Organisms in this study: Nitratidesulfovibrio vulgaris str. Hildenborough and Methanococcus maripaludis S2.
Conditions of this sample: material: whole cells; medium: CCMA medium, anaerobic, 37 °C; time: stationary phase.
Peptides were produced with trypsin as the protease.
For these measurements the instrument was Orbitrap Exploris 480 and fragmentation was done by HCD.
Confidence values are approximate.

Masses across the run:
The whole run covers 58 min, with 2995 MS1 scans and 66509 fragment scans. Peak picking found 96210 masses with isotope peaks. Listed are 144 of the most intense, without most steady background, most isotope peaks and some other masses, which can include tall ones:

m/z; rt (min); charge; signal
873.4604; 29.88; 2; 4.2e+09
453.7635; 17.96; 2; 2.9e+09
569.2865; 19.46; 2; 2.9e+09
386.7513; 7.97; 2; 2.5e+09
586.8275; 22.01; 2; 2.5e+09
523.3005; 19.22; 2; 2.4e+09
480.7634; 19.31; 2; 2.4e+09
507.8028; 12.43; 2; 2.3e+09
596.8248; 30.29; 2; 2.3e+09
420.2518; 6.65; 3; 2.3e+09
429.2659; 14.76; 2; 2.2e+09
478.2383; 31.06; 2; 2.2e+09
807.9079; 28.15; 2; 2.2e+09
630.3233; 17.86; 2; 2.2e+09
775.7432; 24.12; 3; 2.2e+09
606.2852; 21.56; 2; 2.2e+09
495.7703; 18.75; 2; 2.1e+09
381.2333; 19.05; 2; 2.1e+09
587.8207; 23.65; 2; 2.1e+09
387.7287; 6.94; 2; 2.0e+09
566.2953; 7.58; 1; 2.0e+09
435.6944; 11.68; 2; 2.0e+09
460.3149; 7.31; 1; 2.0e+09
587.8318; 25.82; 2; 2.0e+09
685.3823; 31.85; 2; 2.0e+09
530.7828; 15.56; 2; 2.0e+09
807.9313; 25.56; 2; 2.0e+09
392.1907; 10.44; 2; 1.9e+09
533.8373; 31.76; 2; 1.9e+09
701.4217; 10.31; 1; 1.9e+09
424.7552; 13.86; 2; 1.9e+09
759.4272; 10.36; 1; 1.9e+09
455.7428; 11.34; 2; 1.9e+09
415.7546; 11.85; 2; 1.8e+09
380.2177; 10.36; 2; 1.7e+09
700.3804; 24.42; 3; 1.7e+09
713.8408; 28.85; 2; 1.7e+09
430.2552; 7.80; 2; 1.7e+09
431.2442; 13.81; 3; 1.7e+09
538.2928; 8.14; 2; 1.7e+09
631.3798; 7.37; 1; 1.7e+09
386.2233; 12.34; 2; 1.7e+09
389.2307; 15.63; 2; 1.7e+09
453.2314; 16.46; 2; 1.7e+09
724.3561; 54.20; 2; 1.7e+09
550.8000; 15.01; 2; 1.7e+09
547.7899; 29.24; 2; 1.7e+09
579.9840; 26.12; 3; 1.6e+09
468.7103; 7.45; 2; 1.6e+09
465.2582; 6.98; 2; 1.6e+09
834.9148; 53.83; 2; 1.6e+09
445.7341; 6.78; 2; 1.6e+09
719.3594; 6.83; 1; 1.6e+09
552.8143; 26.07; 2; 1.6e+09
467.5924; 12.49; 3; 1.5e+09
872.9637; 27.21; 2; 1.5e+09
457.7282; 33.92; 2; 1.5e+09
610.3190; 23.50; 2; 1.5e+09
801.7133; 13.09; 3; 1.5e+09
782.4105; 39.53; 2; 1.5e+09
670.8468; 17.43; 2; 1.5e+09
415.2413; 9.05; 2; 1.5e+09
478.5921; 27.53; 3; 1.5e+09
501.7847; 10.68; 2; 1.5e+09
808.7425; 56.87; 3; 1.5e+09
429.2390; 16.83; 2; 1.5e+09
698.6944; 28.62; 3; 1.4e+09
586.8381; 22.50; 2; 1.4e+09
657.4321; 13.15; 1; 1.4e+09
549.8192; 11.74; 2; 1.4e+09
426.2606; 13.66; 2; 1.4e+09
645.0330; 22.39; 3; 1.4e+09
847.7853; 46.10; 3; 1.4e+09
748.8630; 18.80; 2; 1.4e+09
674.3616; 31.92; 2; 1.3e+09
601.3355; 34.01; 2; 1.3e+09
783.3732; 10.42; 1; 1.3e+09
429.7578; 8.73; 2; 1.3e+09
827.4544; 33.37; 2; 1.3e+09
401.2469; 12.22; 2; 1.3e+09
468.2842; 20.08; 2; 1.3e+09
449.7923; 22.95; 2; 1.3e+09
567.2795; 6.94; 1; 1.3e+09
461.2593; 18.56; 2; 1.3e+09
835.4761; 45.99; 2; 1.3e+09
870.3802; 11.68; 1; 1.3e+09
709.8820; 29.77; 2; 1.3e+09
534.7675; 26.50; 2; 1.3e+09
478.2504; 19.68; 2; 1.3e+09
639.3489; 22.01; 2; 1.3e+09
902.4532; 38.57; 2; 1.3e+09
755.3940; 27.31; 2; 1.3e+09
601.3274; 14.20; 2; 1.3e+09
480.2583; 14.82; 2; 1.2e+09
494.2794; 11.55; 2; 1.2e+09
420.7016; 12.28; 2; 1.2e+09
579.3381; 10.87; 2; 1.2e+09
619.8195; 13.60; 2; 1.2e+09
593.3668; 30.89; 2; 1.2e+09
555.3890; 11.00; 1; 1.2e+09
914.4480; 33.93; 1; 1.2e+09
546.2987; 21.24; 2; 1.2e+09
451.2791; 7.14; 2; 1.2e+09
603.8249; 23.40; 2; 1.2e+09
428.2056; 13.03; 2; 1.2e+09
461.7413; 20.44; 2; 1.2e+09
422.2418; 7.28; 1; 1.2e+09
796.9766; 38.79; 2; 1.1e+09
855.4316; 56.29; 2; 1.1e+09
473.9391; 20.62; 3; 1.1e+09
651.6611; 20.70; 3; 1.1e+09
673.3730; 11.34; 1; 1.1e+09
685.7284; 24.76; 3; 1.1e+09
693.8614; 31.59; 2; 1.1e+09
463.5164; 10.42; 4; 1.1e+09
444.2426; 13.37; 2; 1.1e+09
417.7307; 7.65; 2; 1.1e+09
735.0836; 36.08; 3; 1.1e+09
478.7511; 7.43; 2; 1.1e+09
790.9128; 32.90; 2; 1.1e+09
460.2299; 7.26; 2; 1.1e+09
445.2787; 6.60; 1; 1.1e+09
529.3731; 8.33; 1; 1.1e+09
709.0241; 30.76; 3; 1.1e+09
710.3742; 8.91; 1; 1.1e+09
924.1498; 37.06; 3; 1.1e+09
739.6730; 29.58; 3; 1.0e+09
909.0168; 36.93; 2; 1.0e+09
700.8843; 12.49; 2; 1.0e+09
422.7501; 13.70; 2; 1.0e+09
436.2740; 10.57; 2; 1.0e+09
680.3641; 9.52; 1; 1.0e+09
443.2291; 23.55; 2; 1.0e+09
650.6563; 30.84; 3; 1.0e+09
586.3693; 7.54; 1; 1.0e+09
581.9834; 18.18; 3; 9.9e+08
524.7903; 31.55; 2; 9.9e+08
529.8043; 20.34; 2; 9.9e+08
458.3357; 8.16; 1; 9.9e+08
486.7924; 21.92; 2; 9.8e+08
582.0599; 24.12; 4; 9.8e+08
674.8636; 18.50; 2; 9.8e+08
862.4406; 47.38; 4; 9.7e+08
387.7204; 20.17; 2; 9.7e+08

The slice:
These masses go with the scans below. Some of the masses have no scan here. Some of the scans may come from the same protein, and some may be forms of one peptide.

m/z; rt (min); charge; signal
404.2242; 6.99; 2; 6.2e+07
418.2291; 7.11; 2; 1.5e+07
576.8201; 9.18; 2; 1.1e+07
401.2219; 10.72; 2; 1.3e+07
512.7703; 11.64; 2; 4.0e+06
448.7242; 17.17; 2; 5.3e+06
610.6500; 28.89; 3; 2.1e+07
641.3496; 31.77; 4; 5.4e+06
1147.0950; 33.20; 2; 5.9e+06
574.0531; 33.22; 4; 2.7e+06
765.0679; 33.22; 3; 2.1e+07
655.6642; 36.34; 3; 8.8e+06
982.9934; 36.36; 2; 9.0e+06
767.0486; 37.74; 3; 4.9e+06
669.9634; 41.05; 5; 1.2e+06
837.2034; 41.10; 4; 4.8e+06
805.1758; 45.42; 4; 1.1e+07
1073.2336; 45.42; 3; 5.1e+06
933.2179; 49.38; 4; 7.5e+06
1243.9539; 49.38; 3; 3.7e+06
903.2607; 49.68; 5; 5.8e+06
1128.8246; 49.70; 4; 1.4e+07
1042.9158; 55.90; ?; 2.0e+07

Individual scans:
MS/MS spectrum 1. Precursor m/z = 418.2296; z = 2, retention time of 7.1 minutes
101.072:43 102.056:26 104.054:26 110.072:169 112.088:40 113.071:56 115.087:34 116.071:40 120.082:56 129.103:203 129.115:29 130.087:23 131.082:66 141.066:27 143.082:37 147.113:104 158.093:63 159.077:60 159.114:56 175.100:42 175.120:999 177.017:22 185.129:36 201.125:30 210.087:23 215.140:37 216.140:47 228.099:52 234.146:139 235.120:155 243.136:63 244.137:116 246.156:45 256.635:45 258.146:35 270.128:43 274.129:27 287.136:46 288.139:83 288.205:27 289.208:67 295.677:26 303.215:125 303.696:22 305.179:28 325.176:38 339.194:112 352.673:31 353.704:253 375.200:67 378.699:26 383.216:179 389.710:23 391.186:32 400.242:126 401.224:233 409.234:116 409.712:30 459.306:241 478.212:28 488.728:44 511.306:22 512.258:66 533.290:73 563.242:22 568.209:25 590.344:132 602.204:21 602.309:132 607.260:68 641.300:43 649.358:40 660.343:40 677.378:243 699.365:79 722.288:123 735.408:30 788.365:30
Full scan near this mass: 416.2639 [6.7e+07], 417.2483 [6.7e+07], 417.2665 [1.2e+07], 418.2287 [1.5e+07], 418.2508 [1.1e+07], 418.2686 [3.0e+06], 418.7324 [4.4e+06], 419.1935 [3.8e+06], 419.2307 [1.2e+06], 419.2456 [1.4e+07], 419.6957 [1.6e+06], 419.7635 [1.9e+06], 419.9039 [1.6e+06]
Candidate peptides:
* GTSMGVKR	confident
Source protein: Small ribosomal subunit protein uS13 (rps13, Q6LXN1, Methanococcus maripaludis)
Peaks accounted for: 175.120 [y1], 303.215 [y2], 459.306 [y4], 590.344 [y5], 295.677 [y5^2], 677.378 [y6], 339.194 [y6^2], 159.077 [b2], 158.093 [y1-NH3], 141.066 [b2-H2O], 228.099 [b3-H2O], 131.082 [a2], 409.712 [precursor-NH3^2], 288.139 [internal MGV], 104.054 [immonium M], 112.088 [immonium R-NH3], 129.115 [immonium R]

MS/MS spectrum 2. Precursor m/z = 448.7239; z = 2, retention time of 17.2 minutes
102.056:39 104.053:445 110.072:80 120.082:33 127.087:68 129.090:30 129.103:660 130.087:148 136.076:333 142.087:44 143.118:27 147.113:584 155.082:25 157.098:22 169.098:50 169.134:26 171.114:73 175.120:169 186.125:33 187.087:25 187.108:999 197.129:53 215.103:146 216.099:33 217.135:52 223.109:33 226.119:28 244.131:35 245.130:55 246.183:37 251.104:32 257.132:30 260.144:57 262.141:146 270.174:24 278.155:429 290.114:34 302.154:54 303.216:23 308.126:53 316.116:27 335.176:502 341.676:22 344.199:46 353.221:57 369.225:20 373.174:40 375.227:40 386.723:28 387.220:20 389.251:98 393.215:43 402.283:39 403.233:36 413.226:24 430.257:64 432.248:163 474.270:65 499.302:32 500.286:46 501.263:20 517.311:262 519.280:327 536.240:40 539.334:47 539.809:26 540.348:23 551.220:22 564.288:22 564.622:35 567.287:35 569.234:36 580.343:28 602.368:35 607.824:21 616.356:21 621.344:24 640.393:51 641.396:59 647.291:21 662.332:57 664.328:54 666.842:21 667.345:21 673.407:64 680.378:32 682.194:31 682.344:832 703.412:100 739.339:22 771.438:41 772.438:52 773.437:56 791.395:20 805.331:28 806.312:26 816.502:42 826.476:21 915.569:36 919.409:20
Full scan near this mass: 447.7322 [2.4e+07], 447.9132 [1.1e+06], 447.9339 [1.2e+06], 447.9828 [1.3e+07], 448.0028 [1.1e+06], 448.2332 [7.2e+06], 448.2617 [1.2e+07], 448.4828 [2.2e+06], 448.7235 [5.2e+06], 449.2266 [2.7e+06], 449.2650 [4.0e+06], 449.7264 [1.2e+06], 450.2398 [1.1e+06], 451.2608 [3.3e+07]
Candidate peptides:
* DVYSGLDK	confident
Source protein: Small ribosomal subunit protein uS13 (rps13, Q6LXN1, Methanococcus maripaludis)
Peaks accounted for: 147.113 [y1], 262.141 [y2], 375.227 [y3], 432.248 [y4], 519.280 [y5], 260.144 [y5^2], 682.344 [y6], 341.676 [y6^2], 215.103 [b2], 129.103 [y1-H2O], 130.087 [y1-NH3], 244.131 [y2-H2O], 501.263 [y5-H2O], 664.328 [y6-H2O], 187.108 [a2], 143.118 [internal GL-CO], 171.114 [internal GL], 223.109 [internal YS-CO], 251.104 [internal YS], 290.114 [internal YSG-H2O], 308.126 [internal YSG], 373.174 [internal SGLD], 136.076 [immonium Y]

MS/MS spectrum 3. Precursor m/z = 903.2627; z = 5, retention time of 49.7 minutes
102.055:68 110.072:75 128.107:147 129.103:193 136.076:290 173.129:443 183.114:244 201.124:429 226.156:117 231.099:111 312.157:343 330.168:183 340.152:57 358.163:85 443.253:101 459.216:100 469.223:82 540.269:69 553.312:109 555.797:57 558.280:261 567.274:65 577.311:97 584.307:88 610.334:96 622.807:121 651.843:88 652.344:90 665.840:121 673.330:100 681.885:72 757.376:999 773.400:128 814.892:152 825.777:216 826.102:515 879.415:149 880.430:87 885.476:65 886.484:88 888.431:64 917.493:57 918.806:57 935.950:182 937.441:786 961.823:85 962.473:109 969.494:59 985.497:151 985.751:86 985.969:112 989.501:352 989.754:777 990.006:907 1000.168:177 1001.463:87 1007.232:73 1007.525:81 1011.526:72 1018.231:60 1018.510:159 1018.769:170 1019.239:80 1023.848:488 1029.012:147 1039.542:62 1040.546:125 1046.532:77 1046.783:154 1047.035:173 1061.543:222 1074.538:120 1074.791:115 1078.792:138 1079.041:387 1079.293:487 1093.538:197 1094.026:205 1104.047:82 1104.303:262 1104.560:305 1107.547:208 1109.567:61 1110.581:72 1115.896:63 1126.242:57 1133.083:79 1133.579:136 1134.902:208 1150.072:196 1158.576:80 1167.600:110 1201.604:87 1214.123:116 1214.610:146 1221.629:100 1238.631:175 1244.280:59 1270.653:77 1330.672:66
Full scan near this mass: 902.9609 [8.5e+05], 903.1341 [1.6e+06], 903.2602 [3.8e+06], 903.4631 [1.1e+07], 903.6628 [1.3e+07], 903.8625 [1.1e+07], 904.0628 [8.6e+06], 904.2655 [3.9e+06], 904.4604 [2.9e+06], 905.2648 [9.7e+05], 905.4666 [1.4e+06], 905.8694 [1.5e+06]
Candidate peptides:
* VTELDPKQQAGYLADEDVLKIESVLEDPATHGIPSWMFNR	confident
Source protein: Small ribosomal subunit protein uS13 (rps13, Q6LXN1, Methanococcus maripaludis)
Peaks accounted for: 567.274 [y4], 937.441 [y7], 469.223 [y7^2], 1107.547 [y9], 622.807 [y10^2], 673.330 [y11^2], 757.376 [y13^2], 814.892 [y14^2], 879.415 [y15^2], 935.950 [y16^2], 985.497 [y17^2], 1029.012 [y18^2], 1093.538 [y19^2], 1150.072 [y20^2], 1214.123 [y21^2], 1270.653 [y22^2], 918.806 [y24^3], 961.823 [y25^3], 1000.168 [y26^3], 1023.848 [y27^3], 1061.543 [y28^3], 1115.896 [y29^3], 1134.902 [y30^3], 1158.576 [y31^3], 201.124 [b2], 330.168 [b3], 443.253 [b4], 558.280 [b5], 1039.542 [b9], 1110.581 [b10], 555.797 [b10^2], 1167.600 [b11], 584.307 [b11^2], 1330.672 [b12], 665.840 [b12^2], 183.114 [b2-H2O], 312.157 [b3-H2O], 540.269 [b5-H2O], 173.129 [a2], 226.156 [internal PK], 231.099 [internal TE], 340.152 [internal ELD-H2O], 358.163 [internal ELD], 553.312 [internal PKQQA], 577.311 [internal PATHGI], 610.334 [internal PKQQAG], 102.055 [immonium E], 110.072 [immonium H], 136.076 [immonium Y]

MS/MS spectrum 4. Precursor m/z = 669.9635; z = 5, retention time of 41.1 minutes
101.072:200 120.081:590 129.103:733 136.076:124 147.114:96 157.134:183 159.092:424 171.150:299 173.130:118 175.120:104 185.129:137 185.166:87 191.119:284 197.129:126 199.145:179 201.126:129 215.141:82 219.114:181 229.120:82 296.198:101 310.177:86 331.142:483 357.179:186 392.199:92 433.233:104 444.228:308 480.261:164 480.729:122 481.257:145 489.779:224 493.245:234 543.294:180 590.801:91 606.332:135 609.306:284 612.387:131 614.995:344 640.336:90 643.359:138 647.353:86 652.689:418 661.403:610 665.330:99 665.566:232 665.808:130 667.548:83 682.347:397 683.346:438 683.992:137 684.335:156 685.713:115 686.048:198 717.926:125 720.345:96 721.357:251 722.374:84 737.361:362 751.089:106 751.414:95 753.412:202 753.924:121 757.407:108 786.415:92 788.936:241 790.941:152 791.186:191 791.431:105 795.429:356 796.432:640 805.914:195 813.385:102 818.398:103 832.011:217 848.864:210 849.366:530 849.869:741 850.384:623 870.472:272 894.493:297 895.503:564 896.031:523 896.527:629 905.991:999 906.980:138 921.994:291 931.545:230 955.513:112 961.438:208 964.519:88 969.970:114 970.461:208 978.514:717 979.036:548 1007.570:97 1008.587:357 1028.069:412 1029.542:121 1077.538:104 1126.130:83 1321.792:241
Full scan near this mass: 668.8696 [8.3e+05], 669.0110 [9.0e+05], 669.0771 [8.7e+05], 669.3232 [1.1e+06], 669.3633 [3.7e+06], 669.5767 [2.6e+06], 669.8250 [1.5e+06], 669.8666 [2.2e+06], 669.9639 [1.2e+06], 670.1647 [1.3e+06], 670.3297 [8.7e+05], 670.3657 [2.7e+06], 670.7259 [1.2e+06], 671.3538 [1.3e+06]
Candidate peptides:
* KKDVYSGLDKHLIETDLVLTVQEDITNMK	fairly confident
Source protein: Small ribosomal subunit protein uS13 (rps13, Q6LXN1, Methanococcus maripaludis)
Peaks accounted for: 147.114 [y1], 392.199 [y3], 493.245 [y4], 606.332 [y5], 721.357 [y6], 1077.538 [y9], 129.103 [b2^2], 921.994 [b16^2], 614.995 [b16^3], 652.689 [b17^3], 1028.069 [b18^2], 685.713 [b18^3], 961.438 [y8-NH3], 480.729 [y8-H2O^2], 1029.542 [y18-NH3^2], 1126.130 [b20-H2O^2], 357.179 [internal VQE], 101.072 [immonium Q], 136.076 [immonium Y], 686.048 [b18^3 iso1]
Looks chimeric with: SGWLVIGSLDYK [z=2] - 310.177 [y2], 331.142 [b3], 444.228 [b4], 543.294 [b5], 682.347 [y6], 795.429 [y7], 894.493 [y8]

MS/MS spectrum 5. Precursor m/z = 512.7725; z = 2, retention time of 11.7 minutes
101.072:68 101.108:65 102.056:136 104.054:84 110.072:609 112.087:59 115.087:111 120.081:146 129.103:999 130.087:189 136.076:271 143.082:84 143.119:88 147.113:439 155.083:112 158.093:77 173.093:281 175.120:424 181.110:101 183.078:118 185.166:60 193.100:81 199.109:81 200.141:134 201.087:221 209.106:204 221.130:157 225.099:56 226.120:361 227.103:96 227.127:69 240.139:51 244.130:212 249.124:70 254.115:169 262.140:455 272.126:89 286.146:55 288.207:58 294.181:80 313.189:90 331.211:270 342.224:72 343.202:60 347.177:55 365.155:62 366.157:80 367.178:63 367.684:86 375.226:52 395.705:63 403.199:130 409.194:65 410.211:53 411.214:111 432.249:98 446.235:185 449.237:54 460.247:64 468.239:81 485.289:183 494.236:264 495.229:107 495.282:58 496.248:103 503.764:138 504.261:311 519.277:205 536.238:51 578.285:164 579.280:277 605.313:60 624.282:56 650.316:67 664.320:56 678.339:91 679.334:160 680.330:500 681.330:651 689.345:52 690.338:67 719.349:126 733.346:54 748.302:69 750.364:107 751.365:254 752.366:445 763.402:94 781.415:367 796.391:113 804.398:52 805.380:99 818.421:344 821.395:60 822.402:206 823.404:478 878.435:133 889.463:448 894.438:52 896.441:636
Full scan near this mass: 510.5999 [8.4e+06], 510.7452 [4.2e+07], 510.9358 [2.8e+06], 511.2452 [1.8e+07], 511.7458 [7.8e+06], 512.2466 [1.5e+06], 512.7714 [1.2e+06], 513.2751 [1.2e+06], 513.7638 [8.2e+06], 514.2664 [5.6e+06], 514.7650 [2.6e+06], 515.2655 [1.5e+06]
Against scan 2, the neutral mass is about 128.10 Da heavier. Shared peaks include that scan's y1, y2, y3, y4 and y5. Shifted by that mass: scan 2's b2 to 343.202 (b3 here).
Candidate peptides:
* KDVYSGLDK	confident
Source protein: Small ribosomal subunit protein uS13 (rps13, Q6LXN1, Methanococcus maripaludis)
Peaks accounted for: 147.113 [y1], 262.140 [y2], 375.226 [y3], 432.249 [y4], 519.277 [y5], 781.415 [y7], 896.441 [y8], 244.130 [b2], 343.202 [b3], 650.316 [b6], 763.402 [b7], 878.435 [b8], 129.103 [y1-H2O], 130.087 [y1-NH3], 226.120 [b2-H2O], 227.103 [b2-NH3], 101.108 [a1], 503.764 [precursor-H2O^2], 504.261 [precursor-NH3^2], 136.076 [immonium Y]

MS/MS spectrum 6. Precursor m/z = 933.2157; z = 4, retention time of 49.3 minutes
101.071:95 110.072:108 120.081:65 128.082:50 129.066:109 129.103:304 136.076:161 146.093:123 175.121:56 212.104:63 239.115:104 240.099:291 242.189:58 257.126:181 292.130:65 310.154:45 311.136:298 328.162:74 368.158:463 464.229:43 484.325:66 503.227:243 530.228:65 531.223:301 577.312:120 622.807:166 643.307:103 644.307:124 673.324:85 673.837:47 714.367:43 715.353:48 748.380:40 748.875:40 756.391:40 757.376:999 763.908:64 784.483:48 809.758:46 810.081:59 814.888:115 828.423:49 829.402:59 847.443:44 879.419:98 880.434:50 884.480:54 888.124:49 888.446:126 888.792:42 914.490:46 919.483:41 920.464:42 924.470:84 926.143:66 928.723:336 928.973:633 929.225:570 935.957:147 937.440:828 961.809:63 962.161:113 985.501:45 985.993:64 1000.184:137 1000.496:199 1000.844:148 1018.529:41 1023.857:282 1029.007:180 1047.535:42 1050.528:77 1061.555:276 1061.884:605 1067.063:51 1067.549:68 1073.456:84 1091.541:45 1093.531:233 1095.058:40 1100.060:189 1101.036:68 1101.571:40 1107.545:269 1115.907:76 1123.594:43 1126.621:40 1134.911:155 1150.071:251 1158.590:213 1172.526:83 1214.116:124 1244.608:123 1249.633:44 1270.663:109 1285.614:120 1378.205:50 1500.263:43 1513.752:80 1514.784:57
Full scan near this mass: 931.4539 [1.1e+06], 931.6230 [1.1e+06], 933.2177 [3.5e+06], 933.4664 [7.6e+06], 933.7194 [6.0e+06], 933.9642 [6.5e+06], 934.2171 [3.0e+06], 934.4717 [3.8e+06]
Compared with scan 3, this peptide measures about 782.44 Da lighter. Shared peaks include scan 3's y21^2, y22^2, y25^3, y27^3, y28^3, y29^3, y30^3 and y31^3.
Candidate peptides:
* QQAGYLADEDVLKIESVLEDPATHGIPSWMFNR	confident
Source protein: Small ribosomal subunit protein uS13 (rps13, Q6LXN1, Methanococcus maripaludis)
Peaks accounted for: 175.121 [y1], 937.440 [y7], 1050.528 [y8], 1107.545 [y9], 1244.608 [y10], 622.807 [y10^2], 673.324 [y11^2], 1513.752 [y13], 757.376 [y13^2], 814.888 [y14^2], 879.419 [y15^2], 935.957 [y16^2], 985.501 [y17^2], 1029.007 [y18^2], 1093.531 [y19^2], 1150.071 [y20^2], 1214.116 [y21^2], 809.758 [y21^3], 1270.663 [y22^2], 847.443 [y22^3], 961.809 [y25^3], 1023.857 [y27^3], 1061.555 [y28^3], 1115.907 [y29^3], 1134.911 [y30^3], 1158.590 [y31^3], 257.126 [b2], 328.162 [b3], 748.380 [y13-H2O^2], 748.875 [y13-NH3^2], 239.115 [b2-H2O], 240.099 [b2-NH3], 310.154 [b3-H2O], 311.136 [b3-NH3], 368.158 [b4-NH3], 531.223 [b5-NH3], 644.307 [b6-NH3], 714.367 [b7-H2O], 715.353 [b7-NH3], 829.402 [b8-H2O], 1073.456 [b10-H2O], 1172.526 [b11-H2O], 1285.614 [b12-H2O], 763.908 [b14-H2O^2], 828.423 [b15-H2O^2], 1100.060 [b20-H2O^2], 101.071 [a1], 928.723 [precursor-H2O^4], 928.973 [precursor-NH3^4], 129.066 [internal AG], 242.189 [internal LK], 292.130 [internal AGY], 464.229 [internal PATHG], 577.312 [internal PATHGI], 110.072 [immonium H], 120.081 [immonium F], 136.076 [immonium Y], 929.225 [precursor-NH3^4 iso1], 1061.884 [y28^3 iso1]

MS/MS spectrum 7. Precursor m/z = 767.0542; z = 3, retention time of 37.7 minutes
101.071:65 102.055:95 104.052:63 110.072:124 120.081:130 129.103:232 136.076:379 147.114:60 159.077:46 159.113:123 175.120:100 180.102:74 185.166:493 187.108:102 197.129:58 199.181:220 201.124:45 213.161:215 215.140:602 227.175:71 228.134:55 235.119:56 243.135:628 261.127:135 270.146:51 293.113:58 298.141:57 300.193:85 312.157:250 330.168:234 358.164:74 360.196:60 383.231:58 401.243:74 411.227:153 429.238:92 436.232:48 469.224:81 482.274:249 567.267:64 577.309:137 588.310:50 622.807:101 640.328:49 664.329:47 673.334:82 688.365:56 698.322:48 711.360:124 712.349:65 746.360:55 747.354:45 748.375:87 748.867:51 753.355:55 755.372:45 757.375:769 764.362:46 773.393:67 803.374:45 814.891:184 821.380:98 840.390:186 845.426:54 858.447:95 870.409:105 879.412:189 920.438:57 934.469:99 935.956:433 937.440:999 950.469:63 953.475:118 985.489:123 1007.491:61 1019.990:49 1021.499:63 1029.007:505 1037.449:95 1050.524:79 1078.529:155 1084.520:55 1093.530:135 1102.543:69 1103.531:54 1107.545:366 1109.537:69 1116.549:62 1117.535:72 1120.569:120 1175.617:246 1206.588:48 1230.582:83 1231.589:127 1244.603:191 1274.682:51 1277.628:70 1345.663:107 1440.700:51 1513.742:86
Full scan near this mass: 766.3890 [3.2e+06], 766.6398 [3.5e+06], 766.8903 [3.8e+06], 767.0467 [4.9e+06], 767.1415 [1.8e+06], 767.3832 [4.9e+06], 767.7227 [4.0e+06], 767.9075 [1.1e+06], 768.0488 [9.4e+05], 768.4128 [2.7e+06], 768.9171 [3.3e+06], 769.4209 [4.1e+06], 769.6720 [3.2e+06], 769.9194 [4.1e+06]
Compared with scan 6, this peptide measures about 1430.69 Da lighter. Recurring here: that scan's y13, y13^2, y14^2, y15^2, y16^2, y17^2, y18^2 and y19^2.
Candidate peptides:
* IESVLEDPATHGIPSWMFNR	fairly confident
Source protein: Small ribosomal subunit protein uS13 (rps13, Q6LXN1, Methanococcus maripaludis)
Peaks accounted for: 175.120 [y1], 436.232 [y3], 567.267 [y4], 753.355 [y5], 840.390 [y6], 937.440 [y7], 469.224 [y7^2], 1050.524 [y8], 1107.545 [y9], 1244.603 [y10], 622.807 [y10^2], 1345.663 [y11], 673.334 [y11^2], 1513.742 [y13], 757.375 [y13^2], 814.891 [y14^2], 879.412 [y15^2], 935.956 [y16^2], 985.489 [y17^2], 1029.007 [y18^2], 1093.530 [y19^2], 243.135 [b2], 330.168 [b3], 429.238 [b4], 664.329 [y11-H2O^2], 748.375 [y13-H2O^2], 748.867 [y13-NH3^2], 870.409 [y15-H2O^2], 1019.990 [y18-H2O^2], 1084.520 [y19-H2O^2], 312.157 [b3-H2O], 411.227 [b4-H2O], 1231.589 [b12-H2O], 215.140 [a2], 401.243 [a4], 159.113 [internal SV-CO], 187.108 [internal SV], 270.146 [internal PAT], 358.164 [internal LED], 577.309 [internal PATHGI], 102.055 [immonium E], 104.052 [immonium M], 110.072 [immonium H], 120.081 [immonium F]
Looks chimeric with: IVSMGNKIDVQEYELLNYLENDPHTK [z=4] - 147.114 [y1], 213.161 [b2], 300.193 [b3], 482.274 [y4], 953.475 [y8], 1230.582 [y10]

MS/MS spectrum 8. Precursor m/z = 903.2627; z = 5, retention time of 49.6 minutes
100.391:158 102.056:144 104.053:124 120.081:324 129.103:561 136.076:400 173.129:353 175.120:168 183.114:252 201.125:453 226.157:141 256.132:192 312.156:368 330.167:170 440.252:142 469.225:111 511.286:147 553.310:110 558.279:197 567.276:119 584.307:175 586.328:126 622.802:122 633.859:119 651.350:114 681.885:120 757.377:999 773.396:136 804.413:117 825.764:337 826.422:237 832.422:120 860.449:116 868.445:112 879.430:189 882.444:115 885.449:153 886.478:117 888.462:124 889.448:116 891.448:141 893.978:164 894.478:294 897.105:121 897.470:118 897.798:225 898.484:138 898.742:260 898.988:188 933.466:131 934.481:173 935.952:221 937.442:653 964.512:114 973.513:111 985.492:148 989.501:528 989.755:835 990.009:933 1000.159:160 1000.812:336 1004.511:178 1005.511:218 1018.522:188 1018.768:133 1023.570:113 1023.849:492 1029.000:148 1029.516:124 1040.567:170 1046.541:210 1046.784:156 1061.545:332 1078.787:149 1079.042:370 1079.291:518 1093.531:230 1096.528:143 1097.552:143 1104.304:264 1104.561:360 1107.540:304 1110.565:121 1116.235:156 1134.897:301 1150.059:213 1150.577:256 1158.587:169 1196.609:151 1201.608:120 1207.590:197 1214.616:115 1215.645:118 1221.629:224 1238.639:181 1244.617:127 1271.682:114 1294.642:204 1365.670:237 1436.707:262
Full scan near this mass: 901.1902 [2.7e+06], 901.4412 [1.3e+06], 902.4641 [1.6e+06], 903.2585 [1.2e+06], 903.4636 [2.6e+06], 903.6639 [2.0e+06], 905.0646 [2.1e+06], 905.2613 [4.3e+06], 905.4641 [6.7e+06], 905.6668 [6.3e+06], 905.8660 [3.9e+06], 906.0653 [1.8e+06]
Same precursor as scan 3 and at about the same time. Recurring here: scan 3's y18^2, y19^2, y20^2, y26^3, y27^3, y28^3, y30^3 and y31^3.
Candidate peptides:
* VTELDPKQQAGYLADEDVLKIESVLEDPATHGIPSWMFNR	confident
Source protein: Small ribosomal subunit protein uS13 (rps13, Q6LXN1, Methanococcus maripaludis)
Peaks accounted for: 175.120 [y1], 567.276 [y4], 937.442 [y7], 469.225 [y7^2], 1107.540 [y9], 1244.617 [y10], 622.802 [y10^2], 757.377 [y13^2], 935.952 [y16^2], 985.492 [y17^2], 1029.000 [y18^2], 1093.531 [y19^2], 1150.059 [y20^2], 1000.159 [y26^3], 1023.849 [y27^3], 1061.545 [y28^3], 1134.897 [y30^3], 1158.587 [y31^3], 201.125 [b2], 330.167 [b3], 558.279 [b5], 1110.565 [b10], 584.307 [b11^2], 183.114 [b2-H2O], 312.156 [b3-H2O], 894.478 [b8-NH3], 1150.577 [b11-NH3], 173.129 [a2], 553.310 [internal PKQQA], 102.056 [immonium E], 104.053 [immonium M], 120.081 [immonium F], 136.076 [immonium Y]

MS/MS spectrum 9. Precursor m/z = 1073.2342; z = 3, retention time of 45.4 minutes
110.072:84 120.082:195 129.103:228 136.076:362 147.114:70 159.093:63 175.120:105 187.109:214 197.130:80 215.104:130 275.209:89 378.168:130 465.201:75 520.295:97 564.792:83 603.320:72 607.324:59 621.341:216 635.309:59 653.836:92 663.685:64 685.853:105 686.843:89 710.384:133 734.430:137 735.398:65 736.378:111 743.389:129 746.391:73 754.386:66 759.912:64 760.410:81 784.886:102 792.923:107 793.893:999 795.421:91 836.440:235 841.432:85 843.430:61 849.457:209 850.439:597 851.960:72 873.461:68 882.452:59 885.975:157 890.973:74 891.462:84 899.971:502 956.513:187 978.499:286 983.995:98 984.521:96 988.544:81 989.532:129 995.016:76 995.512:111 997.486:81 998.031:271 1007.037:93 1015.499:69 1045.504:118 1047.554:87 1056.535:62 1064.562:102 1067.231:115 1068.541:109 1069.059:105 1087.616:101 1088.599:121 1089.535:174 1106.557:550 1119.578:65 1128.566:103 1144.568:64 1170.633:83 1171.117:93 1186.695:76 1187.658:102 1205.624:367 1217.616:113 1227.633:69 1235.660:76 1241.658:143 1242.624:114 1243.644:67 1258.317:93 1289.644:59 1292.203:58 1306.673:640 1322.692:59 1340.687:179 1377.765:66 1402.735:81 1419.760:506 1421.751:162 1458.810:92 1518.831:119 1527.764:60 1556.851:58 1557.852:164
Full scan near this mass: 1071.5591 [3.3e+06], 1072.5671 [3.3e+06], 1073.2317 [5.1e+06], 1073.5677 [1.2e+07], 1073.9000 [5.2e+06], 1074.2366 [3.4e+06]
Candidate peptides:
* DVYSGLDKHLIETDLVLTVQEDITNMKK	confident
Source protein: Small ribosomal subunit protein uS13 (rps13, Q6LXN1, Methanococcus maripaludis)
Peaks accounted for: 147.114 [y1], 275.209 [y2], 520.295 [y4], 621.341 [y5], 734.430 [y6], 849.457 [y7], 978.499 [y8], 1106.557 [y9], 1205.624 [y10], 603.320 [y10^2], 1306.673 [y11], 653.836 [y11^2], 1419.760 [y12], 710.384 [y12^2], 1518.831 [y13], 759.912 [y13^2], 1170.633 [y20^2], 1292.203 [y22^2], 215.104 [b2], 378.168 [b3], 465.201 [b4], 635.309 [b6], 1015.499 [b9], 1128.566 [b10], 564.792 [b10^2], 1241.658 [b11], 685.853 [b12^2], 736.378 [b13^2], 793.893 [b14^2], 850.439 [b15^2], 899.971 [b16^2], 956.513 [b17^2], 1007.037 [b18^2], 1242.624 [b22^2], 129.103 [y1-H2O], 1089.535 [y9-NH3], 1289.644 [y11-NH3], 1402.735 [y12-NH3], 997.486 [b9-H2O], 784.886 [b14-H2O^2], 841.432 [b15-H2O^2], 890.973 [b16-H2O^2], 891.462 [b16-NH3^2], 998.031 [b18-H2O^2], 1340.687 [b24-H2O^2], 1527.764 [b27-NH3^2], 187.109 [a2], 1067.231 [precursor-H2O^3], 110.072 [immonium H], 136.076 [immonium Y], 760.410 [y13^2 iso1]

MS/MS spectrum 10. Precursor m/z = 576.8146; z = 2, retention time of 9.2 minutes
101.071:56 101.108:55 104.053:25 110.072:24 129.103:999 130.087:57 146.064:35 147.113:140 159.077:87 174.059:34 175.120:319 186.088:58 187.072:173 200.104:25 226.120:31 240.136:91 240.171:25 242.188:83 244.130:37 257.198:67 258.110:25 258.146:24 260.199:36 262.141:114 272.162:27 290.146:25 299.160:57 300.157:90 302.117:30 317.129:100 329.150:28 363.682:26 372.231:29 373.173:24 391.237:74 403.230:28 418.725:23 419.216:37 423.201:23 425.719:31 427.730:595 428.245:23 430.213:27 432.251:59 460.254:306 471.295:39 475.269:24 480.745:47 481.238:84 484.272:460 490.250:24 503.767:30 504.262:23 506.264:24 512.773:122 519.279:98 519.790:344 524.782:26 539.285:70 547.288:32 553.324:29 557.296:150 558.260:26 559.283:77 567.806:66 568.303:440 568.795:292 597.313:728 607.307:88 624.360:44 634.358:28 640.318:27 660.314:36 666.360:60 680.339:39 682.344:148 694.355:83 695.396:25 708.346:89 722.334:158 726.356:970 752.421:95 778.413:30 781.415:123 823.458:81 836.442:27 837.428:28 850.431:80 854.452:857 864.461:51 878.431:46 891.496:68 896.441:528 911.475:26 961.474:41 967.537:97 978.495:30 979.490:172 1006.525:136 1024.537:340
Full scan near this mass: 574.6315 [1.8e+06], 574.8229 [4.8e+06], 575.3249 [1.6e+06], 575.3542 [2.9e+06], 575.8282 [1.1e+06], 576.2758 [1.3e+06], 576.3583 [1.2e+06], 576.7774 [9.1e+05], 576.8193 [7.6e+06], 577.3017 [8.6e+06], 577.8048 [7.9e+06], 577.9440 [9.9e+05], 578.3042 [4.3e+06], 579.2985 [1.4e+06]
Compared with scan 5, the neutral mass is about 128.08 Da heavier. Shared peaks include that scan's y1, y2, y4, y5, y7 and y8. Shifted by that mass: scan 5's b3 to 471.295 (b4 here), b6 to 778.413 (b7 here), b7 to 891.496 (b8 here), b8 to 1006.525 (b9 here).
Candidate peptides:
* KKDVYSGLDK	fairly confident
Source protein: Small ribosomal subunit protein uS13 (rps13, Q6LXN1, Methanococcus maripaludis)
Peaks accounted for: 147.113 [y1], 262.141 [y2], 432.251 [y4], 519.279 [y5], 682.344 [y6], 781.415 [y7], 896.441 [y8], 1024.537 [y9], 512.773 [y9^2], 257.198 [b2], 471.295 [b4], 634.358 [b5], 778.413 [b7], 891.496 [b8], 1006.525 [b9], 503.767 [b9^2], 129.103 [y1-H2O], 130.087 [y1-NH3], 244.130 [y2-H2O], 878.431 [y8-H2O], 504.262 [y9-NH3^2], 240.171 [b2-NH3], 101.108 [a1], 568.303 [precursor-NH3^2], 240.136 [internal SGL-H2O], 258.146 [internal SGL], 373.173 [internal SGLD], 506.264 [internal KDVY]
Looks chimeric with: DAIKEHGLDR [z=2] - 175.120 [y1], 187.072 [b2], 290.146 [y2], 300.157 [b3], 403.230 [y3], 460.254 [y4], 557.296 [b5], 597.313 [y5], 694.355 [b6], 726.356 [y6], 854.452 [y7], 864.461 [b8], 967.537 [y8], 979.490 [b9]

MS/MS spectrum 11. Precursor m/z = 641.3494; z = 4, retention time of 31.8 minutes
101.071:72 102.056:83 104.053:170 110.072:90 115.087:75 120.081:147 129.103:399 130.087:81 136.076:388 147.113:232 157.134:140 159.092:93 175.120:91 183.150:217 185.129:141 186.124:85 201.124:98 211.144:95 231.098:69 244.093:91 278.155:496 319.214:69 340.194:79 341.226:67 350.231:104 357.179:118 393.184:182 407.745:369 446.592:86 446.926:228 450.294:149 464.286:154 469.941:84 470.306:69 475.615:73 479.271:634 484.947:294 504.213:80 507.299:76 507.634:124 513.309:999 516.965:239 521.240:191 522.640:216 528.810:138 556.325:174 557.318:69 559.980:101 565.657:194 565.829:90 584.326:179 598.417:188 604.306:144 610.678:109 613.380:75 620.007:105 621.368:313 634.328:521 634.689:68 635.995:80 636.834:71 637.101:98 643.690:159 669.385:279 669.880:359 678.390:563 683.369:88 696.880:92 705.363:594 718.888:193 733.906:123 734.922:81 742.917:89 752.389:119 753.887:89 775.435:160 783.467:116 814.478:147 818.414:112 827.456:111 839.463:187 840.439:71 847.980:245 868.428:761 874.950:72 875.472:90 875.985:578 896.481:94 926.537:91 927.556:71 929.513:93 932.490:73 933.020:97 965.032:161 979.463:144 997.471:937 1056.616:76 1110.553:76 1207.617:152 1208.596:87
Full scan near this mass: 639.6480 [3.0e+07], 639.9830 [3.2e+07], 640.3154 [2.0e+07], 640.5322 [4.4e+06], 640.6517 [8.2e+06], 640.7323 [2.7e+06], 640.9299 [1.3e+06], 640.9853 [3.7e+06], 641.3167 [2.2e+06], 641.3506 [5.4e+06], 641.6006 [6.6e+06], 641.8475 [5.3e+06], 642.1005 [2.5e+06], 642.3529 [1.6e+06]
Candidate peptides:
* IRISKTDLEGKNPLEYALQDMK	confident
Source protein: Small ribosomal subunit protein uS13 (rps13, Q6LXN1, Methanococcus maripaludis)
Peaks accounted for: 147.113 [y1], 278.155 [y2], 393.184 [y3], 521.240 [y4], 634.328 [y5], 705.363 [y6], 868.428 [y7], 997.471 [y8], 1110.553 [y9], 1207.617 [y10], 604.306 [y10^2], 753.887 [y13^2], 818.414 [y14^2], 874.950 [y15^2], 470.306 [b4], 598.417 [b5], 350.231 [b6^2], 814.478 [b7], 407.745 [b7^2], 927.556 [b8], 464.286 [b8^2], 1056.616 [b9], 528.810 [b9^2], 557.318 [b10^2], 621.368 [b11^2], 678.390 [b12^2], 484.947 [b13^3], 783.467 [b14^2], 522.640 [b14^3], 847.980 [b15^2], 565.657 [b15^3], 929.513 [b16^2], 620.007 [b16^3], 965.032 [b17^2], 643.690 [b17^3], 129.103 [y1-H2O], 130.087 [y1-NH3], 504.213 [y4-NH3], 979.463 [y8-H2O], 341.226 [b6-H2O^2], 669.385 [b12-H2O^2], 669.880 [b12-NH3^2], 839.463 [b15-NH3^2], 637.101 [precursor-NH3^4], 157.134 [internal AL-CO], 183.150 [internal PL-CO], 185.129 [internal AL], 186.124 [internal GK], 201.124 [internal IS], 211.144 [internal PL], 244.093 [internal QD], 357.179 [internal LQD], 101.071 [immonium Q], 102.056 [immonium E], 104.053 [immonium M], 136.076 [immonium Y]

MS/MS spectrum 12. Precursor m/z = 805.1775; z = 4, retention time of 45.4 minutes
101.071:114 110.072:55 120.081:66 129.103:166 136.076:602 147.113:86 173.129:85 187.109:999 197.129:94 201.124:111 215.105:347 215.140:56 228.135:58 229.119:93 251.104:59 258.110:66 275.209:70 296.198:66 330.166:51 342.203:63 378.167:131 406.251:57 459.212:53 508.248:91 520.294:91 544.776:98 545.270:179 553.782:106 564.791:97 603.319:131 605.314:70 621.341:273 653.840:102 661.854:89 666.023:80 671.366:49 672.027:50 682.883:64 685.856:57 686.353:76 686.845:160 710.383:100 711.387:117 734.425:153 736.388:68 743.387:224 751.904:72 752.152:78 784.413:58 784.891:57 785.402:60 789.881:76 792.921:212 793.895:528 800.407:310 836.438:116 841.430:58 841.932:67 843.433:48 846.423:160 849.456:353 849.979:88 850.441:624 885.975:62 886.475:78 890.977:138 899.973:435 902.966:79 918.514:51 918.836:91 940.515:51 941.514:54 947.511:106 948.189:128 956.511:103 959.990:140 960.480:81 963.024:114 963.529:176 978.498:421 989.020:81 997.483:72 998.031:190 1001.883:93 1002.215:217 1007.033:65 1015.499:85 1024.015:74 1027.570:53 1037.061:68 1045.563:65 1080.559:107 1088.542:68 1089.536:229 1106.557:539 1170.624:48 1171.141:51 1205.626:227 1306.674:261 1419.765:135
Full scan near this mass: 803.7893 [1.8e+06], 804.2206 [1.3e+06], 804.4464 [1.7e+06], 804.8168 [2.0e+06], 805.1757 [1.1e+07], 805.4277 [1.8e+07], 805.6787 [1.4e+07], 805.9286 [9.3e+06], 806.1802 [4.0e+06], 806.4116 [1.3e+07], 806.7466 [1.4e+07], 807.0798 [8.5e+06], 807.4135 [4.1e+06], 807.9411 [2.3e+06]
Same neutral mass as scan 9, at another charge and at about the same time. Shared peaks include that scan's y9, y10, y10^2, y11, y11^2, y12, y12^2 and y20^2.
Candidate peptides:
* DVYSGLDKHLIETDLVLTVQEDITNMKK	confident
Source protein: Small ribosomal subunit protein uS13 (rps13, Q6LXN1, Methanococcus maripaludis)
Peaks accounted for: 147.113 [y1], 275.209 [y2], 406.251 [y3], 520.294 [y4], 621.341 [y5], 734.425 [y6], 849.456 [y7], 978.498 [y8], 1106.557 [y9], 553.782 [y9^2], 1205.626 [y10], 603.319 [y10^2], 1306.674 [y11], 653.840 [y11^2], 1419.765 [y12], 710.383 [y12^2], 989.020 [y17^2], 1045.563 [y18^2], 1170.624 [y20^2], 947.511 [y25^3], 215.105 [b2], 378.167 [b3], 1015.499 [b9], 508.248 [b9^2], 564.791 [b10^2], 685.856 [b12^2], 793.895 [b14^2], 850.441 [b15^2], 899.973 [b16^2], 956.511 [b17^2], 1007.033 [b18^2], 129.103 [y1-H2O], 960.480 [y8-H2O], 1088.542 [y9-H2O], 1089.536 [y9-NH3], 544.776 [y9-H2O^2], 545.270 [y9-NH3^2], 997.483 [b9-H2O], 784.891 [b14-H2O^2], 841.430 [b15-H2O^2], 998.031 [b18-H2O^2], 187.109 [a2], 173.129 [internal TV-CO], 197.129 [internal LT-H2O], 201.124 [internal TV], 215.140 [internal LT], 228.135 [internal VQ], 229.119 [internal LD], 251.104 [internal YS], 258.110 [internal QE], 330.166 [internal TDL], 459.212 [internal IETD], 101.071 [immonium Q], 110.072 [immonium H], 136.076 [immonium Y], 686.353 [b12^2 iso1], 841.932 [b15-H2O^2 iso1]

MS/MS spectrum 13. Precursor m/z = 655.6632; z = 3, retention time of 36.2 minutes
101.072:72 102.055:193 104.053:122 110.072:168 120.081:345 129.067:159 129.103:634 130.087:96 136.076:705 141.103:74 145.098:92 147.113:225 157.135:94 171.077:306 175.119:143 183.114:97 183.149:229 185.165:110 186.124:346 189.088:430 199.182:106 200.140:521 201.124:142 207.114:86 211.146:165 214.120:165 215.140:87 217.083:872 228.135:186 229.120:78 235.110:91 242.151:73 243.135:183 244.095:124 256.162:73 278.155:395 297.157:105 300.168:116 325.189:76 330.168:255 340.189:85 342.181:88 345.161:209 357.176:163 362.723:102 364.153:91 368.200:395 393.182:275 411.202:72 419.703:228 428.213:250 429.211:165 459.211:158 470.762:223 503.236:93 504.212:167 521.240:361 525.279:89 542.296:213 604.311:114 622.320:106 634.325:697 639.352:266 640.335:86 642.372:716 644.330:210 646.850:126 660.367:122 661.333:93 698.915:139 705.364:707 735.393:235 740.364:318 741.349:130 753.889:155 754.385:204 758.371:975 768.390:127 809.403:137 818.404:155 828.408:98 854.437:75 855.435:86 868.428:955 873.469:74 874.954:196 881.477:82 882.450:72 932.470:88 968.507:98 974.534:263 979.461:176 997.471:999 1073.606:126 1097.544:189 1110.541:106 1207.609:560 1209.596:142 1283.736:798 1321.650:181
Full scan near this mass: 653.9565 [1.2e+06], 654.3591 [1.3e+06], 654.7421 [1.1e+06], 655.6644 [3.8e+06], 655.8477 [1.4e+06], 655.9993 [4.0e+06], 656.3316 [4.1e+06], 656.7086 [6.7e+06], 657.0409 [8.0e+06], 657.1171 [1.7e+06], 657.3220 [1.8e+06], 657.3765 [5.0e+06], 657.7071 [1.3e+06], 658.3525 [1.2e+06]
Compared with scan 11, the neutral mass is about 597.40 Da lighter. The peaks in common include that scan's y6, y7, y8, y10, y10^2, y13^2, y14^2 and y15^2. Shifted by that mass: that scan's b7 to 217.083 (b2 here), b9 to 459.211 (b4 here).
Candidate peptides:
* TDLEGKNPLEYALQDMK	confident
Source protein: Small ribosomal subunit protein uS13 (rps13, Q6LXN1, Methanococcus maripaludis)
Peaks accounted for: 147.113 [y1], 278.155 [y2], 393.182 [y3], 521.240 [y4], 634.325 [y5], 705.364 [y6], 868.428 [y7], 997.471 [y8], 1207.609 [y10], 604.311 [y10^2], 1321.650 [y11], 661.333 [y11^2], 753.889 [y13^2], 818.404 [y14^2], 874.954 [y15^2], 932.470 [y16^2], 217.083 [b2], 330.168 [b3], 459.211 [b4], 644.330 [b6], 758.371 [b7], 855.435 [b8], 428.213 [b8^2], 968.507 [b9], 1097.544 [b10], 129.103 [y1-H2O], 130.087 [y1-NH3], 503.236 [y4-H2O], 504.212 [y4-NH3], 979.461 [y8-H2O], 809.403 [y14-H2O^2], 740.364 [b7-H2O], 741.349 [b7-NH3], 419.703 [b8-NH3^2], 189.088 [a2], 183.149 [internal PL-CO], 186.124 [internal GK], 201.124 [internal DL-CO], 207.114 [internal YA-CO], 211.146 [internal PL], 215.140 [internal LE-CO], 229.120 [internal DL], 235.110 [internal YA], 242.151 [internal LQ], 243.135 [internal LE], 244.095 [internal QD], 300.168 [internal GKN], 325.189 [internal NPL], 340.189 [internal PLE], 357.176 [internal LQD], 364.153 [internal EYA], 429.211 [internal EGKN], 101.072 [immonium Q], 102.055 [immonium E], 104.053 [immonium M], 136.076 [immonium Y], 754.385 [y13^2 iso1]

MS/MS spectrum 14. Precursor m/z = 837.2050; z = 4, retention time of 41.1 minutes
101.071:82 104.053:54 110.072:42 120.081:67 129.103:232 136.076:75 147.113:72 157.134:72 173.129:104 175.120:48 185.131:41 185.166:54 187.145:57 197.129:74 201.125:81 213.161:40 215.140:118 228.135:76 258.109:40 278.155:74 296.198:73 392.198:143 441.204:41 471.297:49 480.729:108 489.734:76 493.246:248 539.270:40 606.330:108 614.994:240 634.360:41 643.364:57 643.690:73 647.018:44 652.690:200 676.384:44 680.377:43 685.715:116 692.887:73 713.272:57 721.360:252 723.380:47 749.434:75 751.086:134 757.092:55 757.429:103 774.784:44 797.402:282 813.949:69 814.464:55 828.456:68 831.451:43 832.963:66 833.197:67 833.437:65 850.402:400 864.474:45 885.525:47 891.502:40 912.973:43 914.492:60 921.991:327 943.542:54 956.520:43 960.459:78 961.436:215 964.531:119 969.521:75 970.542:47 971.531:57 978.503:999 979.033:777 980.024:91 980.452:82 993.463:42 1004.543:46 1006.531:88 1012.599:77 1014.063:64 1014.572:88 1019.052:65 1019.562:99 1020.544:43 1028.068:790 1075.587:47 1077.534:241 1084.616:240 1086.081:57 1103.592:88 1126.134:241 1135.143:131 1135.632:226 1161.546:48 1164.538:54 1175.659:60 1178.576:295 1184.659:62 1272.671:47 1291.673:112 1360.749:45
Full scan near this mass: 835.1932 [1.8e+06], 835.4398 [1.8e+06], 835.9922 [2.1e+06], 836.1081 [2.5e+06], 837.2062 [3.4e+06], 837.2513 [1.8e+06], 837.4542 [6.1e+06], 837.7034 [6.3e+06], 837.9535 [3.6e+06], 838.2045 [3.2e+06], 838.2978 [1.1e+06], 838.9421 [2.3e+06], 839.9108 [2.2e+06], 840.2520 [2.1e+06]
The same neutral mass as scan 4, at another charge and at about the same time. The peaks in common include scan 4's b18^2, b18^3, y1, y3, y4, y5, y6 and y9.
Candidate peptides:
* KKDVYSGLDKHLIETDLVLTVQEDITNMK	confident
Source protein: Small ribosomal subunit protein uS13 (rps13, Q6LXN1, Methanococcus maripaludis)
Peaks accounted for: 147.113 [y1], 278.155 [y2], 392.198 [y3], 493.246 [y4], 606.330 [y5], 721.360 [y6], 850.402 [y7], 489.734 [y8^2], 1077.534 [y9], 539.270 [y9^2], 1178.576 [y10], 1291.673 [y11], 129.103 [b2^2], 471.297 [b4], 634.360 [b5], 891.502 [b8], 1006.531 [b9], 692.887 [b12^2], 749.434 [b13^2], 813.949 [b14^2], 864.474 [b15^2], 921.991 [b16^2], 614.994 [b16^3], 652.690 [b17^3], 1028.068 [b18^2], 685.715 [b18^3], 1084.616 [b19^2], 1135.143 [b20^2], 757.092 [b20^3], 1184.659 [b21^2], 960.459 [y8-H2O], 961.436 [y8-NH3], 480.729 [y8-H2O^2], 1161.546 [y10-NH3], 912.973 [b16-H2O^2], 969.521 [b17-H2O^2], 1019.052 [b18-H2O^2], 1019.562 [b18-NH3^2], 1126.134 [b20-H2O^2], 1175.659 [b21-H2O^2], 173.129 [internal TV-CO], 185.166 [internal LV-CO], 187.145 [internal LT-CO], 197.129 [internal LT-H2O], 201.125 [internal TV], 213.161 [internal LV], 215.140 [internal LT], 228.135 [internal VQ], 258.109 [internal QE], 101.071 [immonium Q], 104.053 [immonium M], 110.072 [immonium H], 136.076 [immonium Y], 757.429 [b20^3 iso1]

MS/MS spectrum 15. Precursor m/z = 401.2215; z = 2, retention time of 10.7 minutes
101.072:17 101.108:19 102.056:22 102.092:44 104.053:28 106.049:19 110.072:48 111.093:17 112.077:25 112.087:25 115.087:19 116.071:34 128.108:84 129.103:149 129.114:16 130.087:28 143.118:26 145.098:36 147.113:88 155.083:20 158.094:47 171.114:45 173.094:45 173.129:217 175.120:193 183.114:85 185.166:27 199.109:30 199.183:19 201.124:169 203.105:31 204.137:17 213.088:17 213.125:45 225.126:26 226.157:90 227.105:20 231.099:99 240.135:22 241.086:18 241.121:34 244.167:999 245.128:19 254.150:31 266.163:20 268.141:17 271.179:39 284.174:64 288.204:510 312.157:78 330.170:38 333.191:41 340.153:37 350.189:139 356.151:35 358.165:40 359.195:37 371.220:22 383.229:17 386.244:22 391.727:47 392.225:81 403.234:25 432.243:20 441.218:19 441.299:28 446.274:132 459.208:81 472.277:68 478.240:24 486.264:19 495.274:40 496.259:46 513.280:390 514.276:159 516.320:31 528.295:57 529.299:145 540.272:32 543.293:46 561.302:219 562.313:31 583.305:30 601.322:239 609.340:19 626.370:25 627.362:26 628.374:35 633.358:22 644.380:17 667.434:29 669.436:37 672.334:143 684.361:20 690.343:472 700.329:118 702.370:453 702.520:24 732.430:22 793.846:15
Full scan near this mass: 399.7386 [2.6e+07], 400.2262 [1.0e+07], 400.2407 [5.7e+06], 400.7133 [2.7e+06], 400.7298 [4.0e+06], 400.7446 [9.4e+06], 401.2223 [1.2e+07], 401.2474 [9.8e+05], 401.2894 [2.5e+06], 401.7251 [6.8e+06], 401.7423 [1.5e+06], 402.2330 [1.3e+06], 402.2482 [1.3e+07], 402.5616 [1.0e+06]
Candidate peptides:
* VTELDPK	confident
Source protein: Small ribosomal subunit protein uS13 (rps13, Q6LXN1, Methanococcus maripaludis)
Peaks accounted for: 147.113 [y1], 244.167 [y2], 359.195 [y3], 472.277 [y4], 601.322 [y5], 702.370 [y6], 201.124 [b2], 330.170 [b3], 129.103 [y1-H2O], 130.087 [y1-NH3], 226.157 [y2-H2O], 583.305 [y5-H2O], 684.361 [y6-H2O], 183.114 [b2-H2O], 312.157 [b3-H2O], 540.272 [b5-H2O], 173.129 [a2], 340.153 [internal ELD-H2O], 358.165 [internal ELD], 459.208 [internal TELD], 101.108 [immonium K], 102.056 [immonium E]

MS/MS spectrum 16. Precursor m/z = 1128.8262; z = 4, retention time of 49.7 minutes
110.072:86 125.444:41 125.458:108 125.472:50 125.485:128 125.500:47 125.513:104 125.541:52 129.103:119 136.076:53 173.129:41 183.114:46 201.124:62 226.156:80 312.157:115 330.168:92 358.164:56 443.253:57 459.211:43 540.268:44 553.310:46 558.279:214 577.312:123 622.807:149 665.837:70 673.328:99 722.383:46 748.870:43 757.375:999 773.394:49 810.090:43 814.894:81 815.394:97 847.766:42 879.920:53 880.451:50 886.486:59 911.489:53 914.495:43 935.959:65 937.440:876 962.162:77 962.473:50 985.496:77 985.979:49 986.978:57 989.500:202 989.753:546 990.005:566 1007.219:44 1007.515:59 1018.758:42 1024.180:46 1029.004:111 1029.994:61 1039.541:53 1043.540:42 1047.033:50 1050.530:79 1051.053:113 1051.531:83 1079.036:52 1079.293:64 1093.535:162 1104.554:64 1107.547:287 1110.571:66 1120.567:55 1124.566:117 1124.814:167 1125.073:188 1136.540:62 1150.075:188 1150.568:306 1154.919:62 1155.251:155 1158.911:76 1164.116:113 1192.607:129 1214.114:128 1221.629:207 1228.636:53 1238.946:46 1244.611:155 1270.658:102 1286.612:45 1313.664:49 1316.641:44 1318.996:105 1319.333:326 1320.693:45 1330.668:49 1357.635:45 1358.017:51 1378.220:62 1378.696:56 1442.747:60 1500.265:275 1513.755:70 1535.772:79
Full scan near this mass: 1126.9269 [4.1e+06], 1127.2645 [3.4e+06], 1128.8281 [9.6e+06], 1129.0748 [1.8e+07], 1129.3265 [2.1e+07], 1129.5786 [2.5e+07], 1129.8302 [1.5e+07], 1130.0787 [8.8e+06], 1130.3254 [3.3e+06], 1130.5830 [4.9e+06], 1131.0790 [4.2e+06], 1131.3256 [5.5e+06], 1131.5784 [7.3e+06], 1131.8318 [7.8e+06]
The same neutral mass as scan 3, in a different charge state and at about the same time. Recurring here: that scan's y14^2, y16^2, y17^2, y18^2, y19^2, y20^2, y21^2 and y22^2.
Candidate peptides:
* VTELDPKQQAGYLADEDVLKIESVLEDPATHGIPSWMFNR	confident
Source protein: Small ribosomal subunit protein uS13 (rps13, Q6LXN1, Methanococcus maripaludis)
Peaks accounted for: 937.440 [y7], 1050.530 [y8], 1107.547 [y9], 1244.611 [y10], 622.807 [y10^2], 673.328 [y11^2], 1513.755 [y13], 757.375 [y13^2], 814.894 [y14^2], 935.959 [y16^2], 985.496 [y17^2], 1029.004 [y18^2], 1093.535 [y19^2], 1150.075 [y20^2], 1214.114 [y21^2], 1270.658 [y22^2], 880.451 [y23^3], 1318.996 [y35^3], 201.124 [b2], 330.168 [b3], 443.253 [b4], 558.279 [b5], 911.489 [b8], 1039.541 [b9], 1110.571 [b10], 1330.668 [b12], 665.837 [b12^2], 722.383 [b13^2], 815.394 [b15^2], 879.920 [b16^2], 986.978 [b18^2], 1043.540 [b19^2], 1164.116 [b21^2], 1228.636 [b22^2], 1378.220 [b25^2], 1442.747 [b26^2], 962.162 [b26^3], 1500.265 [b27^2], 1154.919 [b32^3], 1192.607 [b33^3], 748.870 [y13-NH3^2], 183.114 [b2-H2O], 312.157 [b3-H2O], 540.268 [b5-H2O], 1150.568 [b11-NH3], 173.129 [a2], 1124.566 [precursor-NH3^4], 226.156 [internal PK], 358.164 [internal ELD], 459.211 [internal TELD], 553.310 [internal PKQQA], 577.312 [internal PATHGI], 110.072 [immonium H], 136.076 [immonium Y], 1051.531 [y8 iso1], 1124.814 [precursor-NH3^4 iso1], 1125.073 [precursor-NH3^4 iso2], 1155.251 [b32^3 iso1], 1319.333 [y35^3 iso1]

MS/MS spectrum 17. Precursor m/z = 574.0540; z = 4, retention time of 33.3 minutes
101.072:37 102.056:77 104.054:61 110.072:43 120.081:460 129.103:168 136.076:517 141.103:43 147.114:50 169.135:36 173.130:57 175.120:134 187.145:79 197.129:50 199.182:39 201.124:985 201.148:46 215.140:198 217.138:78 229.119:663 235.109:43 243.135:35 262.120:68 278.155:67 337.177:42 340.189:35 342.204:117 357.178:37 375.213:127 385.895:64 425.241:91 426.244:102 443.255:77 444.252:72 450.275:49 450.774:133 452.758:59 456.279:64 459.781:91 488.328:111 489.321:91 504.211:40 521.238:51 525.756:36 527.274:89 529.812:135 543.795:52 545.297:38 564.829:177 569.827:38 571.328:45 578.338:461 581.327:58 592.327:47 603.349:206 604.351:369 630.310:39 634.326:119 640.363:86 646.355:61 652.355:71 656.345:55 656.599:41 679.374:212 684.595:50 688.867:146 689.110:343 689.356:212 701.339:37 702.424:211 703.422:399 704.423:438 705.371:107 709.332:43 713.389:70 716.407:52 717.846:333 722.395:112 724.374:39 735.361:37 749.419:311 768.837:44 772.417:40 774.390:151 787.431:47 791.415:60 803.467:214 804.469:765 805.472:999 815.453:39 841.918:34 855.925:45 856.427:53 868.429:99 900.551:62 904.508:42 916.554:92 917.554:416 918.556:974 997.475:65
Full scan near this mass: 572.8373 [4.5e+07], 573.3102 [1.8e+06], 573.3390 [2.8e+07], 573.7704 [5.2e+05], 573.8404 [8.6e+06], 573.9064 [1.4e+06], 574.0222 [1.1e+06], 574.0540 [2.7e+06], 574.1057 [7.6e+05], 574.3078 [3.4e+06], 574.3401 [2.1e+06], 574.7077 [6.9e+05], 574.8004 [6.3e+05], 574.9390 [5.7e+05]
Relative to scan 11, the neutral mass is about 269.18 Da lighter. Recurring here: scan 11's y1, y2, y4, y5, y6, y7 and y8. Shifted by that mass, divided by the ion's charge: scan 11's b4 to 201.124 (b2 here), b7 to 545.297 (b5 here), b9 to 787.431 (b7 here), b12^2 to 543.795 (b10^2 here), b15^2 to 713.389 (b13^2 here).
Candidate peptides:
* ISKTDLEGKNPLEYALQDMK	confident
Source protein: Small ribosomal subunit protein uS13 (rps13, Q6LXN1, Methanococcus maripaludis)
Peaks accounted for: 147.114 [y1], 278.155 [y2], 521.238 [y4], 634.326 [y5], 705.371 [y6], 868.429 [y7], 997.475 [y8], 201.124 [b2], 545.297 [b5], 787.431 [b7], 543.795 [b10^2], 592.327 [b11^2], 713.389 [b13^2], 129.103 [y1-H2O], 504.211 [y4-NH3], 640.363 [b6-H2O], 173.130 [a2], 101.072 [immonium Q], 102.056 [immonium E], 104.054 [immonium M], 136.076 [immonium Y]
Looks chimeric with: DILTVDTLVR [z=2] - 175.120 [y1], 229.119 [b2], 342.204 [b3], 443.255 [b4], 603.349 [y5], 702.424 [y6], 803.467 [y7], 916.554 [y8]

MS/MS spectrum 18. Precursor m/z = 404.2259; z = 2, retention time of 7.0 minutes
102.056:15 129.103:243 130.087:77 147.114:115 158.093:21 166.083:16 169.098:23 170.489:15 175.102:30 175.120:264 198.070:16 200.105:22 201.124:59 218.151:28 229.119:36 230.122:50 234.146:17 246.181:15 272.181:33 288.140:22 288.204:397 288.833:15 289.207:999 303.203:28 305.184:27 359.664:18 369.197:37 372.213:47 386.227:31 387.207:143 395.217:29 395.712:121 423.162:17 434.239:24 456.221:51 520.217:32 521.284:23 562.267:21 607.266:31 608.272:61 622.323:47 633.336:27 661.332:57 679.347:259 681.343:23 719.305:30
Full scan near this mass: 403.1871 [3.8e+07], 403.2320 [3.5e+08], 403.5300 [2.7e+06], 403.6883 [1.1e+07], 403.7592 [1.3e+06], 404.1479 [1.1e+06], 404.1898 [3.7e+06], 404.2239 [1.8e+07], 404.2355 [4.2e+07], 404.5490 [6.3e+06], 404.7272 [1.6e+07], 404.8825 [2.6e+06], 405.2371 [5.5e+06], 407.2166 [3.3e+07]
Candidate peptides:
* KGTSMGVK	confident
Source protein: Small ribosomal subunit protein uS13 (rps13, Q6LXN1, Methanococcus maripaludis)
Peaks accounted for: 147.114 [y1], 246.181 [y2], 303.203 [y3], 434.239 [y4], 521.284 [y5], 622.323 [y6], 679.347 [y7], 562.267 [b6], 661.332 [b7], 129.103 [y1-H2O], 130.087 [y1-NH3], 169.098 [b2-NH3], 633.336 [a7], 395.217 [precursor-H2O^2], 395.712 [precursor-NH3^2], 288.140 [internal MGV]

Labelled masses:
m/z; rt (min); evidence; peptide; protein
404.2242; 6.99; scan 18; KGTSMGVK; rps13
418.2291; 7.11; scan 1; GTSMGVKR; rps13
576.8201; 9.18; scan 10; KKDVYSGLDK; rps13
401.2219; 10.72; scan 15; VTELDPK; rps13
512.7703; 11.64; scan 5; KDVYSGLDK; rps13
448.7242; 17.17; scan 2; DVYSGLDK; rps13
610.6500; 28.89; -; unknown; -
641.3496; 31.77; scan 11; IRISKTDLEGKNPLEYALQDMK; rps13
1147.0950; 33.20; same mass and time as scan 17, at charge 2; ISKTDLEGKNPLEYALQDMK; rps13
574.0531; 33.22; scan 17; ISKTDLEGKNPLEYALQDMK; rps13
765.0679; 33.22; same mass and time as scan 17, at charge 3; ISKTDLEGKNPLEYALQDMK; rps13
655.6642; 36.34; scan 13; TDLEGKNPLEYALQDMK; rps13
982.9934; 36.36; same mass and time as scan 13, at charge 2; TDLEGKNPLEYALQDMK; rps13
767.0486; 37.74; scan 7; IESVLEDPATHGIPSWMFNR; rps13
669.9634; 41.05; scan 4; KKDVYSGLDKHLIETDLVLTVQEDITNMK; rps13
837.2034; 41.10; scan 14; KKDVYSGLDKHLIETDLVLTVQEDITNMK; rps13
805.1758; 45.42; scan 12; DVYSGLDKHLIETDLVLTVQEDITNMKK; rps13
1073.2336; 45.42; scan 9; DVYSGLDKHLIETDLVLTVQEDITNMKK; rps13
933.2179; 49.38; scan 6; QQAGYLADEDVLKIESVLEDPATHGIPSWMFNR; rps13
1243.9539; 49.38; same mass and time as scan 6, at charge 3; QQAGYLADEDVLKIESVLEDPATHGIPSWMFNR; rps13
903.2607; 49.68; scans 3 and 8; VTELDPKQQAGYLADEDVLKIESVLEDPATHGIPSWMFNR; rps13
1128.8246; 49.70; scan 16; VTELDPKQQAGYLADEDVLKIESVLEDPATHGIPSWMFNR; rps13
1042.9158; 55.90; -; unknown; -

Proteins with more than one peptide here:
- Scans 1, 2, 3, 4, 5, 6, 7, 8, 9, 10, 11, 12, 13, 14, 15, 16, 17 and 18: 14 peptides of Small ribosomal subunit protein uS13 (rps13, Q6LXN1, Methanococcus maripaludis). These scans cover residues 10-31, 44-113 and 139-147 of its 149 residues.